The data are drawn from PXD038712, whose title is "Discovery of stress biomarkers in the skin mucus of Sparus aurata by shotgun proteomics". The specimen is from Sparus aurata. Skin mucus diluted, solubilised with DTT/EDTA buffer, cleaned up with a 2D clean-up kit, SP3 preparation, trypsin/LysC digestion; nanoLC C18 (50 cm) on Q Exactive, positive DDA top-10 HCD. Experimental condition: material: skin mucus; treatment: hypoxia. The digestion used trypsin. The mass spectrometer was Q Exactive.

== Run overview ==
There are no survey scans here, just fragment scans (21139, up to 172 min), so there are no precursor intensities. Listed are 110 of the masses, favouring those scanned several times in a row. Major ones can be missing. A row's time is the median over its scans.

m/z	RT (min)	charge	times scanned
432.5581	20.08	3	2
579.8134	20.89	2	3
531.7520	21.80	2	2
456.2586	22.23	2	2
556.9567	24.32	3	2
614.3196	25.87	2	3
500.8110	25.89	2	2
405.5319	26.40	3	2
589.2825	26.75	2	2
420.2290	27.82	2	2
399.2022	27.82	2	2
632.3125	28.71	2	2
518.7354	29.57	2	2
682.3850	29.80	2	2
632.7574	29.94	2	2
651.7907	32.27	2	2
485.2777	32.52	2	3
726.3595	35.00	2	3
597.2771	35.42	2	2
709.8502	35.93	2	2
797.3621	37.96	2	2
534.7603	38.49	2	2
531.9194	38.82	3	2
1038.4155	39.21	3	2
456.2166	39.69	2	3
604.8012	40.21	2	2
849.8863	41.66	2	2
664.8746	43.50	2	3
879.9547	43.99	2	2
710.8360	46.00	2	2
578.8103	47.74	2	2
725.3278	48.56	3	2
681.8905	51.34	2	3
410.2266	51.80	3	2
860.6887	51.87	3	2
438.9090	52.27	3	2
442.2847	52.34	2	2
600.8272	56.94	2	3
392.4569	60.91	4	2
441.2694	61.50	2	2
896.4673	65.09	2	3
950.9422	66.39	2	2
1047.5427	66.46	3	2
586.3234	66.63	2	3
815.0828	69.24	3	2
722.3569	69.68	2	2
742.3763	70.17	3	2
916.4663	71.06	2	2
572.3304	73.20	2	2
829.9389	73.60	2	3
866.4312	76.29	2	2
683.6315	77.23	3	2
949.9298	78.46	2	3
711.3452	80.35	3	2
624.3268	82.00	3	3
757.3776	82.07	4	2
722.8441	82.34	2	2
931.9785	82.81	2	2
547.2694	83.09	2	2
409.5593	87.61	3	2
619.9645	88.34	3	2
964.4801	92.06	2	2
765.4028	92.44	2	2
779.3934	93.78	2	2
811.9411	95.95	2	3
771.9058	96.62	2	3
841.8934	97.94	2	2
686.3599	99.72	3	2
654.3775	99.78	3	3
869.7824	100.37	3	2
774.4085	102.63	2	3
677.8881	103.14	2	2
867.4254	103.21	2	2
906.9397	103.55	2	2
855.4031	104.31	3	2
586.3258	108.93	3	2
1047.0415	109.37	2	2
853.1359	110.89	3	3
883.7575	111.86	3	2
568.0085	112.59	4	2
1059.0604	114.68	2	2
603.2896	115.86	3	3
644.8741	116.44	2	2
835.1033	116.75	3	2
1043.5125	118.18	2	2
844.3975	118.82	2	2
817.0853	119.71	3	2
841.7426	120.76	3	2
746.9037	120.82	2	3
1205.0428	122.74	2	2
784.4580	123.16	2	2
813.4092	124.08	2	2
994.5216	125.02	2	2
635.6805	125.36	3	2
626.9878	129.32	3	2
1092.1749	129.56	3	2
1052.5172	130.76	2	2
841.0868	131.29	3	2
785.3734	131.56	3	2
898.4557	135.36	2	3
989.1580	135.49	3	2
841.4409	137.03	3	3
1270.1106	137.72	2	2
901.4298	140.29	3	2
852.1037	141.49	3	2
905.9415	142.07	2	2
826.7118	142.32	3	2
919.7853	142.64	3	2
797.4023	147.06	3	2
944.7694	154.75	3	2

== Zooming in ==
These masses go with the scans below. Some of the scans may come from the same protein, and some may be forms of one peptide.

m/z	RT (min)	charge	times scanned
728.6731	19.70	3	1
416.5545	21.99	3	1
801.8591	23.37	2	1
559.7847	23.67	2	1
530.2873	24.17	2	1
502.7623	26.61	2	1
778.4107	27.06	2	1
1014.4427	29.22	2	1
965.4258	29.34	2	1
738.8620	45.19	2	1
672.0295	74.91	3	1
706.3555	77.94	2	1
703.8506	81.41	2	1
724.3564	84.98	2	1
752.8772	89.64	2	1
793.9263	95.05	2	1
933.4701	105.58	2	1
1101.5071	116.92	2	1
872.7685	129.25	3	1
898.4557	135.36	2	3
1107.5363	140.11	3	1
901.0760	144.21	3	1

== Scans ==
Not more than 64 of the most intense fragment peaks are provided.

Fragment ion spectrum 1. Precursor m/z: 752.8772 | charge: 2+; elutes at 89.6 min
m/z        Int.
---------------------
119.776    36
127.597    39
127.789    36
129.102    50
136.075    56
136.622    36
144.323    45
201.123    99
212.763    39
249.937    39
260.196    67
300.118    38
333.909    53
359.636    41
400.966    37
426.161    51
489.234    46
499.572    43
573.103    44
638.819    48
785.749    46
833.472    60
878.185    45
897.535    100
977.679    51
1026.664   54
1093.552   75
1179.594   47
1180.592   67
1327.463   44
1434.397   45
Peak identities: no ion series assigned
Peptide call: unassigned

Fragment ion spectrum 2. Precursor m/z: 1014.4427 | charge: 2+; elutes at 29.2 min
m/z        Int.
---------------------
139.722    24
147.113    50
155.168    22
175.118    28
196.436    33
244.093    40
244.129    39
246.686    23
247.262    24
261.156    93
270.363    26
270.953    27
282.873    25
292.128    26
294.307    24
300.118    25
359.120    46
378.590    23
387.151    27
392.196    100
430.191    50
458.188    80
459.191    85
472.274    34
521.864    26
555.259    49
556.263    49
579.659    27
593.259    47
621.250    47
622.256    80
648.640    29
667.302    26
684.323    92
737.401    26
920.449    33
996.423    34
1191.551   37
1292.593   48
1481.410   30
Peak identities: no ion series assigned
Peptide call: none found

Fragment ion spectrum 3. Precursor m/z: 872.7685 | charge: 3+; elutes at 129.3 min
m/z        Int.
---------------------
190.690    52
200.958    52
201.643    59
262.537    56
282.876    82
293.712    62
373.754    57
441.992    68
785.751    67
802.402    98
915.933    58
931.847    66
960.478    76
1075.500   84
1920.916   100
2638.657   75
Peak identities: 802.402 = y7, 960.478 = y9, 1075.500 = y10
Peptide call: LAGGNDVGIFIAGVQEDSAAEQEGLR (60%)
Source protein: Tight junction protein 2a (zona occludens 2) (TJP2, A0A671XIC6), if the peptide is right

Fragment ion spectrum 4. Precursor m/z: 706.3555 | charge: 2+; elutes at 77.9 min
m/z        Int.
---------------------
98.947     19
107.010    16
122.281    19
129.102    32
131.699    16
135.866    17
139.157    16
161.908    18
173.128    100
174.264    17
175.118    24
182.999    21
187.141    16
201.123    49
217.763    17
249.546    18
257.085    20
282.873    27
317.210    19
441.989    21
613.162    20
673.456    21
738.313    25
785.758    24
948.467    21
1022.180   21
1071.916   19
Peak identities: no ion series assigned
Peptide call: no reliable match

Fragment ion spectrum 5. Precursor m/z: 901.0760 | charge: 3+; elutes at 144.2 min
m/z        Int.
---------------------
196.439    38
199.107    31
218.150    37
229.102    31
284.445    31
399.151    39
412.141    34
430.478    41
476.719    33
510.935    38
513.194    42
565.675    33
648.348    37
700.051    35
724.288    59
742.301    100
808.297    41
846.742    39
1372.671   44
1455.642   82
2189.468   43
Peak identities: 218.150 = y2, 648.348 = y5, 1455.642 = y12, 742.301 = b7, 724.288 = b7-H2O, 399.151 = int PADD, 513.194 = int PADDN
Peptide call: QTPADDNPIFFPTDSEYDWLMAK (60%)
Source protein: Lipoxygenase domain-containing protein (LOC115591220, A0A671X1L3), if the peptide is right

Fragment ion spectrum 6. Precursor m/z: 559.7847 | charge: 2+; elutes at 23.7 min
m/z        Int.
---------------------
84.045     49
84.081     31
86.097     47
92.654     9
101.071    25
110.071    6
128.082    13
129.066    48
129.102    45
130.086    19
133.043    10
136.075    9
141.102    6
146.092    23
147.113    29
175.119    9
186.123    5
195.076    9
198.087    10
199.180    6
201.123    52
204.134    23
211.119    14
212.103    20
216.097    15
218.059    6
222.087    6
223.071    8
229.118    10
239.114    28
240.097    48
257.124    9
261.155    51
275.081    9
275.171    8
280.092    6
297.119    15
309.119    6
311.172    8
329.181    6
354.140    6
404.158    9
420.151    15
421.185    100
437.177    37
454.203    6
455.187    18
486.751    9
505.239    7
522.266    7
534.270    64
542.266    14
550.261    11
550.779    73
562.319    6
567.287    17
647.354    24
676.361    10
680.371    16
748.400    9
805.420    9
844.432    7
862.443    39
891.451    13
Peak identities: 147.113 = y1, 204.134 = y2, 261.155 = y3, 421.185 = y4, 534.270 = y5, 647.354 = y6, 748.400 = y7, 805.420 = y8, 862.443 = y9, 257.124 = b2, 129.102 = y1-H2O, 130.086 = y1-NH3, 186.123 = y2-H2O, 404.158 = y4-NH3, 844.432 = y9-H2O, 486.751 = y10-H2O++, 239.114 = b2-H2O, 240.097 = b2-NH3, 297.119 = b3-NH3, 354.140 = b4-NH3, 454.203 = b5-H2O, 455.187 = b5-NH3, 567.287 = b6-H2O, 680.371 = b7-H2O, 101.071 = a1, 550.779 = precursor-H2O++, 198.087 = int GGT-H2O, 216.097 = int GGT, 218.059 = int C(cam)G, 275.081 = int C(cam)GG, 329.181 = int GGTL, 84.045 = imm Q-NH3, 84.081 = imm K-NH3, 86.097 = imm L/I, 133.043 = imm C(cam)
Peptide call: QQGGTLIC(cam)GGK (99%)
Source protein: aldehyde dehydrogenase (NAD(+)) (ALDH7A1, A0A671URL5)

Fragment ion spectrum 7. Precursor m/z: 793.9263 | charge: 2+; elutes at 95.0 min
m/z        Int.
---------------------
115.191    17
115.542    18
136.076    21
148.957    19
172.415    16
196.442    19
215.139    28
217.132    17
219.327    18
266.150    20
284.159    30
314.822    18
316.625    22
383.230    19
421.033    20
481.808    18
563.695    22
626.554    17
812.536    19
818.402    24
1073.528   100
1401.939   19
Peak identities: 818.402 = y7, 1073.528 = y10, 215.139 = b2, 284.159 = b3-H2O, 383.230 = b4-H2O
Peptide call: LTSVLPSAPDMSQLK (60%)
Source protein: ADP-ribosylation factor GTPase-activating protein 3 (ARFGAP3, A0A671VU95), if the peptide is right

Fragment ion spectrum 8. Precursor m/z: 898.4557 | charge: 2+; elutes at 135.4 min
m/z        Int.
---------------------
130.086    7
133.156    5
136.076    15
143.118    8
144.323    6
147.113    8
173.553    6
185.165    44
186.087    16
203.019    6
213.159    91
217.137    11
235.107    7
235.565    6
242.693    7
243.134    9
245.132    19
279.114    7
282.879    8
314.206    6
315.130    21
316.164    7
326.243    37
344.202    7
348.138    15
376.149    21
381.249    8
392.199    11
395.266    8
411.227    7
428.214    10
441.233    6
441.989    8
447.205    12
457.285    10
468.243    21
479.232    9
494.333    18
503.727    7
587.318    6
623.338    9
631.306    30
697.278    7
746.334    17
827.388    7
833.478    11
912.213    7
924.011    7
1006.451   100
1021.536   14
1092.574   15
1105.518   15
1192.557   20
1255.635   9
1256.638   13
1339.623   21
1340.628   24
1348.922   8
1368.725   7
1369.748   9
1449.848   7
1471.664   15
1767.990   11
Peak identities: 147.113 = y1, 411.227 = y3, 468.243 = y4, 631.306 = y5, 746.334 = y6, 1006.451 = y8, 503.727 = y8++, 1105.518 = y9, 1192.557 = y10, 1339.623 = y11, 213.159 = b2, 326.243 = b3, 457.285 = b4, 130.086 = y1-NH3, 185.165 = a2, 217.137 = int IM-CO, 235.107 = int FS, 245.132 = int IM, 279.114 = int MF, 344.202 = int VIM, 376.149 = int PYD, 392.199 = int IMF, 479.232 = int IMFS, 697.278 = int PYDYGT, 136.076 = imm Y, 1340.628 = y11 iso1
Peptide call: LVIMFSVPYDYGTYK (99%)
Source protein: Echotoxin-2-like (LOC115571285, A0A671XIL3)

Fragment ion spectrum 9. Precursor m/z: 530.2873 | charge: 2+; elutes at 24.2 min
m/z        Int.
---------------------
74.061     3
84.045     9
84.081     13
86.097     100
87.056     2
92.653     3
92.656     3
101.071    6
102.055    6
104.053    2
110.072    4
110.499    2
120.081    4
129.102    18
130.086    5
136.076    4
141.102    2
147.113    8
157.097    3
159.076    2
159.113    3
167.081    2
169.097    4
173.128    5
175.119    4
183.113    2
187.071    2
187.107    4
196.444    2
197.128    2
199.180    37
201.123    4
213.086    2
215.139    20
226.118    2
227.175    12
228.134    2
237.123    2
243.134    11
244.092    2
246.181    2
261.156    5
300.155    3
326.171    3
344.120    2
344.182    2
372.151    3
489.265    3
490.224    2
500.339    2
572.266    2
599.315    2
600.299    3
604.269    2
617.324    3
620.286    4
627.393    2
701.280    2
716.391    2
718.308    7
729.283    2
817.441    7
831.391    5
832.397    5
Peak identities: 147.113 = y1, 246.181 = y2, 489.265 = y4, 617.324 = y5, 716.391 = y6, 817.441 = y7, 243.134 = b2, 344.182 = b3, 129.102 = y1-H2O, 130.086 = y1-NH3, 599.315 = y5-H2O, 600.299 = y5-NH3, 326.171 = b3-H2O, 215.139 = a2, 173.128 = int TV-CO, 183.113 = int TV-H2O, 201.123 = int TV, 228.134 = int VQ, 244.092 = int NE, 372.151 = int QNE, 74.061 = imm T, 84.045 = imm E-H2O, 84.081 = imm K-NH3, 86.097 = imm L/I, 87.056 = imm N, 101.071 = imm Q, 102.055 = imm E
Peptide call: LETVQNEVK (99%)
Source protein: Si:ch211-243g18.2 (si:ch211-243g18.2, A0A671XZM5)

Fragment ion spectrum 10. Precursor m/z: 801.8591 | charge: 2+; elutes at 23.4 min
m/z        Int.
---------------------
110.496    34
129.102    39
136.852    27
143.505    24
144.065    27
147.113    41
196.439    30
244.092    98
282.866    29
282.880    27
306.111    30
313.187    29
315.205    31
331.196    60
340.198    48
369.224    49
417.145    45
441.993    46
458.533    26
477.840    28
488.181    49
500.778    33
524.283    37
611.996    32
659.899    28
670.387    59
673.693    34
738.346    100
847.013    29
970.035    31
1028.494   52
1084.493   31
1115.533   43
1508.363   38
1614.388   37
Peak identities: 147.113 = y1, 331.196 = y3, 670.387 = y6, 1028.494 = y10, 1115.533 = y11, 417.145 = b3, 488.181 = b4, 129.102 = y1-H2O, 313.187 = y3-H2O, 244.092 = int GGE, 340.198 = int PNK, 524.283 = int PNKPS
Peptide call: (ac)-MDQASGGEDPNKPSK (90%)
Source protein: Diaphanous related formin 2 (DIAPH2, A0A671XBV4)

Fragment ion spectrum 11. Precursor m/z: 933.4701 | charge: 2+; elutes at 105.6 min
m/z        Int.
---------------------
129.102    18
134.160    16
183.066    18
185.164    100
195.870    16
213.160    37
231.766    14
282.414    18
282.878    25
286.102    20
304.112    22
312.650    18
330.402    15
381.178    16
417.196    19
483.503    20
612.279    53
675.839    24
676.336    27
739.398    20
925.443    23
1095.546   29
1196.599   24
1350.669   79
Peak identities: no ion series assigned
Peptide call: none found

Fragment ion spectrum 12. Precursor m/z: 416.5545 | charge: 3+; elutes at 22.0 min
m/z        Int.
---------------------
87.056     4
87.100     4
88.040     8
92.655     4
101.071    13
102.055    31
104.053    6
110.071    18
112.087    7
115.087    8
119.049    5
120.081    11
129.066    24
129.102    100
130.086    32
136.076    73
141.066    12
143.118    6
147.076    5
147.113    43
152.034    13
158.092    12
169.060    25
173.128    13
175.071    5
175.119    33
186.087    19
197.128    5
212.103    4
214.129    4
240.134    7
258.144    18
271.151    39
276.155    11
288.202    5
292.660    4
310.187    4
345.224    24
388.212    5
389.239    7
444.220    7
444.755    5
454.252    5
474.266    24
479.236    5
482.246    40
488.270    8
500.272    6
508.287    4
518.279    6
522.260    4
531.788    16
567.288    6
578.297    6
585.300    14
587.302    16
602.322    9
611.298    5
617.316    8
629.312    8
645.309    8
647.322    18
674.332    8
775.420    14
Peak identities: 147.113 = y1, 276.155 = y2, 389.239 = y3, 518.279 = y4, 647.322 = y5, 775.420 = y6, 388.212 = y6++, 444.755 = y7++, 488.270 = y8++, 531.788 = y9++, 186.087 = b2, 129.102 = y1-H2O, 130.086 = y1-NH3, 258.144 = y2-H2O, 500.272 = y4-H2O, 629.312 = y5-H2O, 587.302 = y10-NH3++, 169.060 = b2-NH3, 158.092 = a2, 101.071 = imm Q, 102.055 = imm E
Peptide call: GQSSLKEEIEK (99%)
Source protein: Lipoxygenase domain-containing protein (LOC115591220, A0A671X1L3)

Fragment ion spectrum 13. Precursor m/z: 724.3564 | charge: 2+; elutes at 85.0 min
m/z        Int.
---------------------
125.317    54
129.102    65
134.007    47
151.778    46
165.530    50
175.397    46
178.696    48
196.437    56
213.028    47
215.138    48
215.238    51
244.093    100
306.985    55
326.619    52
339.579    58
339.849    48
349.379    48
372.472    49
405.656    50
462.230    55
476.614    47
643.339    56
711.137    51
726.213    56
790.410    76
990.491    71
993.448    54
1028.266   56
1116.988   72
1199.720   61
Peak identities: 643.339 = y5, 790.410 = y6, 990.491 = y8, 244.093 = b2
Peptide call: ENITAEFPEEIR (90%)
Source protein: Uncharacterized LOC115594137 (si:dkey-250d21.1, A0A671VPK0)

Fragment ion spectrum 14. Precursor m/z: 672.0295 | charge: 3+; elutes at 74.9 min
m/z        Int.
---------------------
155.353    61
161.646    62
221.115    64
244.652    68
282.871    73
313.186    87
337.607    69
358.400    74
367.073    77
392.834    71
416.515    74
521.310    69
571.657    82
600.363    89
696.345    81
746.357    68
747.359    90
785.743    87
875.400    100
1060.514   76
Peak identities: 746.357 = y6, 875.400 = y7, 1060.514 = y9, 313.186 = b4
Peptide call: AGIAVTVAGLTGKEPVQC(cam)SR (60%)
Source protein: protein deglycase (PARK7, A0A671VZE2), if the peptide is right

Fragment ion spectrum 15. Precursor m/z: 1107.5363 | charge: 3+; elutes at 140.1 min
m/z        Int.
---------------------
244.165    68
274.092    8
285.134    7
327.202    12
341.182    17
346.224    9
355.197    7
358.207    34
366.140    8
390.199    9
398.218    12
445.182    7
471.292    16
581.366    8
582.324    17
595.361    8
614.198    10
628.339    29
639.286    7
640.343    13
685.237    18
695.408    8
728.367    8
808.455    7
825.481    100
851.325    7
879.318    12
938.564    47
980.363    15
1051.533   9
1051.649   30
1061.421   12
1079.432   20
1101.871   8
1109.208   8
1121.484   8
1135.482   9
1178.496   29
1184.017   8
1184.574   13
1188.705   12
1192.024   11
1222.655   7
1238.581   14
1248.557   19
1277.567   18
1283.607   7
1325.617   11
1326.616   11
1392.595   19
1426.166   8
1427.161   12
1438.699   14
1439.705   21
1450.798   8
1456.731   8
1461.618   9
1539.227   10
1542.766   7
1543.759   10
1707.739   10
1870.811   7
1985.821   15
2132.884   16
Peak identities: 244.165 = y2, 358.207 = y3, 471.292 = y4, 825.481 = y8, 938.564 = y9, 1051.649 = y10, 1188.705 = y11, 1450.798 = y13, 614.198 = b6, 685.237 = b7, 879.318 = b9, 980.363 = b10, 1079.432 = b11, 1178.496 = b12, 1277.567 = b13, 639.286 = b13++, 1392.595 = b14, 1707.739 = b17, 1870.811 = b18, 1985.821 = b19, 2132.884 = b20, 1135.482 = b21++, 1192.024 = b22++, 1248.557 = b23++, 1539.227 = b29++, 341.182 = y3-NH3, 808.455 = y8-NH3, 1061.421 = b11-H2O, 1461.618 = b15-H2O, 851.325 = a9, 1101.871 = precursor-NH3+++, 285.134 = int FH, 355.197 = int LPSG, 398.218 = int FHL, 582.324 = int PSGIIN
Peptide call: C(cam)QGGN(-nh3)NAGHTVVVDSVEYDFHLLPSGIINPK (25%); alternatively C(cam)QGGNN(-nh3)AGHTVVVDSVEYDFHLLPSGIINPK (25%); alternatively C(cam)Q(-nh3)GGNNAGHTVVVDSVEYDFHLLPSGIINPK (20%)
The site of the modification is ambiguous.
Source protein: Adenylosuccinate synthetase isozyme 2 (ADSS2, A0A671YIF1), if the peptide is right

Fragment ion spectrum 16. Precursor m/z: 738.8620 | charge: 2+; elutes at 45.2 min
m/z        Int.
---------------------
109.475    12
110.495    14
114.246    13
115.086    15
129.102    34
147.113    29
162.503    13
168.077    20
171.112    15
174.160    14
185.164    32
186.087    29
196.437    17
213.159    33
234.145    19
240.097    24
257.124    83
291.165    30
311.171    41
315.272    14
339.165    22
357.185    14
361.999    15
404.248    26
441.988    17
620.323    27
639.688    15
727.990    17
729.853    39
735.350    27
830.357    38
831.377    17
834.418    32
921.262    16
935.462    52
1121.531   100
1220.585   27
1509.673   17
Peak identities: 147.113 = y1, 234.145 = y2, 291.165 = y3, 404.248 = y4, 620.323 = y6, 735.350 = y7, 834.418 = y8, 935.462 = y9, 1121.531 = y11, 1220.585 = y12, 186.087 = b2, 257.124 = b3, 129.102 = y1-H2O, 168.077 = b2-H2O, 240.097 = b3-NH3, 339.165 = b4-NH3, 729.853 = precursor-H2O++, 171.112 = int AV
Peptide call: QGAVGETVDSELGSK (99%)
Source protein: Scaffold attachment factor B (safb, A0A671VNI5)

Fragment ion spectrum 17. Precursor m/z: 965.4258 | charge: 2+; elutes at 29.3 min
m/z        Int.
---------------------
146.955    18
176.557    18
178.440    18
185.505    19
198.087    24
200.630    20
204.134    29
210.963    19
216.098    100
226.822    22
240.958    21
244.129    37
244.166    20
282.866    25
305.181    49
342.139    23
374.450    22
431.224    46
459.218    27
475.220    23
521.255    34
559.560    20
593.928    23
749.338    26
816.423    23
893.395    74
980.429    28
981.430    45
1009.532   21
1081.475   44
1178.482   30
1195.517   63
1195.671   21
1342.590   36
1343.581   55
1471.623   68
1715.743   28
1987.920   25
Peak identities: 204.134 = y2, 305.181 = y3, 521.255 = y5, 749.338 = y7, 893.395 = y9, 980.429 = y10, 1081.475 = y11, 1195.517 = y12, 1342.590 = y13, 1471.623 = y14, 216.098 = b2, 459.218 = b5, 1178.482 = y12-NH3, 198.087 = b2-H2O, 342.139 = b4-H2O, 431.224 = a5, 244.129 = int SGV
Peptide call: SQSGVEFNTSGSNNTDTGK (99%)
Source protein: Non-selective voltage-gated ion channel VDAC3 (vdac3, A0A671YLW9)

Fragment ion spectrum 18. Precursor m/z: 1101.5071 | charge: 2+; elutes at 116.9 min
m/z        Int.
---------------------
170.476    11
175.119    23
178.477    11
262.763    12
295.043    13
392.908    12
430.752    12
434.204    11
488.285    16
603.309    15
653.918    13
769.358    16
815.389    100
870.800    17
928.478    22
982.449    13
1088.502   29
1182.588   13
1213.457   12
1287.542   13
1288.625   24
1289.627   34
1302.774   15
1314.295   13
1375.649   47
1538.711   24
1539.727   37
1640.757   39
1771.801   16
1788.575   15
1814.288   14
Peak identities: 175.119 = y1, 488.285 = y4, 603.309 = y5, 815.389 = y7, 928.478 = y8, 1088.502 = y9, 1288.625 = y11, 1375.649 = y12, 1538.711 = y13, 1289.627 = y11 iso1, 1539.727 = y13 iso1
Peptide call: GSLSSMTYSSLC(cam)IPDDIAER (90%)
Source protein: Lipoxygenase domain-containing protein (LOC115591220, A0A671X1L3)

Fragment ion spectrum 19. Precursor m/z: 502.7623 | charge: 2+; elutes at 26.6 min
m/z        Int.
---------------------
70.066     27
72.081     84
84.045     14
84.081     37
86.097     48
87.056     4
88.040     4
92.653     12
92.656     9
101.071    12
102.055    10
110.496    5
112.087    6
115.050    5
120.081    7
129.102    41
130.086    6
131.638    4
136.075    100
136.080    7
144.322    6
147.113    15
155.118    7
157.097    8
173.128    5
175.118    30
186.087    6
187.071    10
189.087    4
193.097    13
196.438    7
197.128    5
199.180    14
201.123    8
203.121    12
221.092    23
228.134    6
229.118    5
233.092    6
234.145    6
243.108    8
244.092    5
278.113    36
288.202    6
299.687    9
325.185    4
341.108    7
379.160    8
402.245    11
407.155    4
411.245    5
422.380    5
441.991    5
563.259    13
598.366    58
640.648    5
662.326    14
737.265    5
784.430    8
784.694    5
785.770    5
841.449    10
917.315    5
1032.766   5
Peak identities: 175.118 = y1, 402.245 = y3, 598.366 = y5, 299.687 = y5++, 784.430 = y7, 841.449 = y8, 221.092 = b2, 278.113 = b3, 407.155 = b4, 193.097 = a2, 379.160 = a4, 87.056 = int GG-CO, 115.050 = int GG, 187.071 = int GE, 197.128 = int PV, 228.134 = int VQ, 244.092 = int GGE, 325.185 = int PVQ, 70.066 = imm P, 72.081 = imm V, 84.045 = imm E-H2O, 101.071 = imm Q, 102.055 = imm E, 112.087 = imm R-NH3, 136.075 = imm Y
Peptide call: YGGEPVQVR (99%)
Source protein: Advillin (AVIL, A0A671YD41)

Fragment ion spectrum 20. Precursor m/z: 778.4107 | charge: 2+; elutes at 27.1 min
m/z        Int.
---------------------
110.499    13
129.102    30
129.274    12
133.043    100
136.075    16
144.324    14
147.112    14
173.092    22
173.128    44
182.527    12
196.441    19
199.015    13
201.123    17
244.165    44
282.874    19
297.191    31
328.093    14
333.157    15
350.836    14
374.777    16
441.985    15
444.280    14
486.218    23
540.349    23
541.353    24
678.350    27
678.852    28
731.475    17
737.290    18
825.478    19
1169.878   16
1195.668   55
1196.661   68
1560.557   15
Peak identities: 147.112 = y1, 244.165 = y2, 540.349 = y5, 825.478 = y8, 1195.668 = y12, 678.350 = y13++, 201.123 = b2, 129.102 = y1-H2O, 173.128 = a2, 333.157 = a3, 297.191 = int PAK, 486.218 = int PSSVD, 133.043 = imm C(cam), 678.852 = y13++ iso1, 1196.661 = y12 iso1
Peptide call: TVC(cam)PSSVDVAPAKPK (90%)
Source protein: Calpastatin (cast, A0A671UB59)

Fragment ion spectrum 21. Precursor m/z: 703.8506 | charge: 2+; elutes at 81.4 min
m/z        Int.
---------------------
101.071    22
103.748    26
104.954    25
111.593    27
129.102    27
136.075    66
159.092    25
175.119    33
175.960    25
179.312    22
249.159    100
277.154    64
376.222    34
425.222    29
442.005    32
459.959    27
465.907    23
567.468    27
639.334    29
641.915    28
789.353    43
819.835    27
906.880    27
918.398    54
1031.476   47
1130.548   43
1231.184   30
Peak identities: 175.119 = y1, 789.353 = y6, 918.398 = y7, 1031.476 = y8, 1130.548 = y9, 277.154 = b2, 376.222 = b3, 249.159 = a2, 136.075 = imm Y
Peptide call: YLVLEC(cam)VPEER (99%)
Source protein: Transcription elongation regulator 1 (TCERG1, A0A671VM59)

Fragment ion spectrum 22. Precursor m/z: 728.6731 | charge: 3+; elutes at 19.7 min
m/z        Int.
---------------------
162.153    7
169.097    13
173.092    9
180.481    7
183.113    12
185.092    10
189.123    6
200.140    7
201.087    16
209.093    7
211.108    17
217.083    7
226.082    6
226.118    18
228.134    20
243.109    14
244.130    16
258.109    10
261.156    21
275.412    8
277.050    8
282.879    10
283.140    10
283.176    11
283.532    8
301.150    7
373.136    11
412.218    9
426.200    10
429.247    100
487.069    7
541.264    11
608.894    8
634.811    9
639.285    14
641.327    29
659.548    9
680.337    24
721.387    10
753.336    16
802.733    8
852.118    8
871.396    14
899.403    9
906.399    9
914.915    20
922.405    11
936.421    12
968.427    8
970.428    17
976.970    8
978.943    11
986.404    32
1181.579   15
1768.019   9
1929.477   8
Peak identities: 261.156 = y2, 429.247 = y4, 641.327 = y6, 899.403 = y8, 1181.579 = y11, 634.811 = y12++, 871.396 = y16++, 914.915 = y17++, 978.943 = y18++, 228.134 = b2, 244.130 = y2-NH3, 412.218 = y4-NH3, 753.336 = y7-NH3, 906.399 = y17-NH3++, 970.428 = y18-NH3++, 211.108 = b2-NH3, 426.200 = b4-NH3, 986.404 = b9-NH3, 200.140 = a2, 169.097 = int PA, 185.092 = int SP, 217.083 = int SE, 243.109 = int NQ, 258.109 = int EQ, 283.140 = int PAN, 283.176 = int PGK, 541.264 = int PGKEE
Peptide call: LNQSSEEQSPGKEEPDPANK (90%)
Source protein: Tight junction protein 2a (zona occludens 2) (TJP2, A0A671XIC6)

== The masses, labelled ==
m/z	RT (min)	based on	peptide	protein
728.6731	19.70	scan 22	LNQSSEEQSPGKEEPDPANK	TJP2
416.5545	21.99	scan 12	GQSSLKEEIEK	Lipoxygenase domain-containing protein (A0A671X1L3)
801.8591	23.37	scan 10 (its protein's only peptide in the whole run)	(ac)-MDQASGGEDPNKPSK	DIAPH2 (rests on one peptide)
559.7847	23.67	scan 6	QQGGTLIC(cam)GGK	ALDH7A1
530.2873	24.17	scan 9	LETVQNEVK	si:ch211-243g18.2
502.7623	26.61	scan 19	YGGEPVQVR	AVIL
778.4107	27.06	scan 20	TVC(cam)PSSVDVAPAKPK	cast
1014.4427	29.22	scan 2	no label	-
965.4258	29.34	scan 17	SQSGVEFNTSGSNNTDTGK	vdac3
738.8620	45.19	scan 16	QGAVGETVDSELGSK	safb
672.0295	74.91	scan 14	AGIAVTVAGLTGKEPVQC(cam)SR (uncertain)	PARK7, if the peptide is right
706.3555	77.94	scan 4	no label	-
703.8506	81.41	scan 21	YLVLEC(cam)VPEER	TCERG1
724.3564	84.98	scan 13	ENITAEFPEEIR	si:dkey-250d21.1
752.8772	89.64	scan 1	no label	-
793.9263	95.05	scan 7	LTSVLPSAPDMSQLK (uncertain)	ARFGAP3, if the peptide is right
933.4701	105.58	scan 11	no label	-
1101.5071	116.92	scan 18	GSLSSMTYSSLC(cam)IPDDIAER	Lipoxygenase domain-containing protein (A0A671X1L3)
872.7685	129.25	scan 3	LAGGNDVGIFIAGVQEDSAAEQEGLR (uncertain)	TJP2, if the peptide is right
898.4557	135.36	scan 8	LVIMFSVPYDYGTYK	Echotoxin-2-like (A0A671XIL3)
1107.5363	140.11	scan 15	C(cam)QGGN(-nh3)NAGHTVVVDSVEYDFHLLPSGIINPK (only a guess)	ADSS2, if the peptide is right
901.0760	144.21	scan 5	QTPADDNPIFFPTDSEYDWLMAK (uncertain)	Lipoxygenase domain-containing protein (A0A671X1L3), if the peptide is right

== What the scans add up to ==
- Scans 12 and 18: 2 peptides of Lipoxygenase domain-containing protein (LOC115591220, A0A671X1L3). These scans cover residues 208-218 and 377-396 of its 609 residues. Scan 5 may belong here too.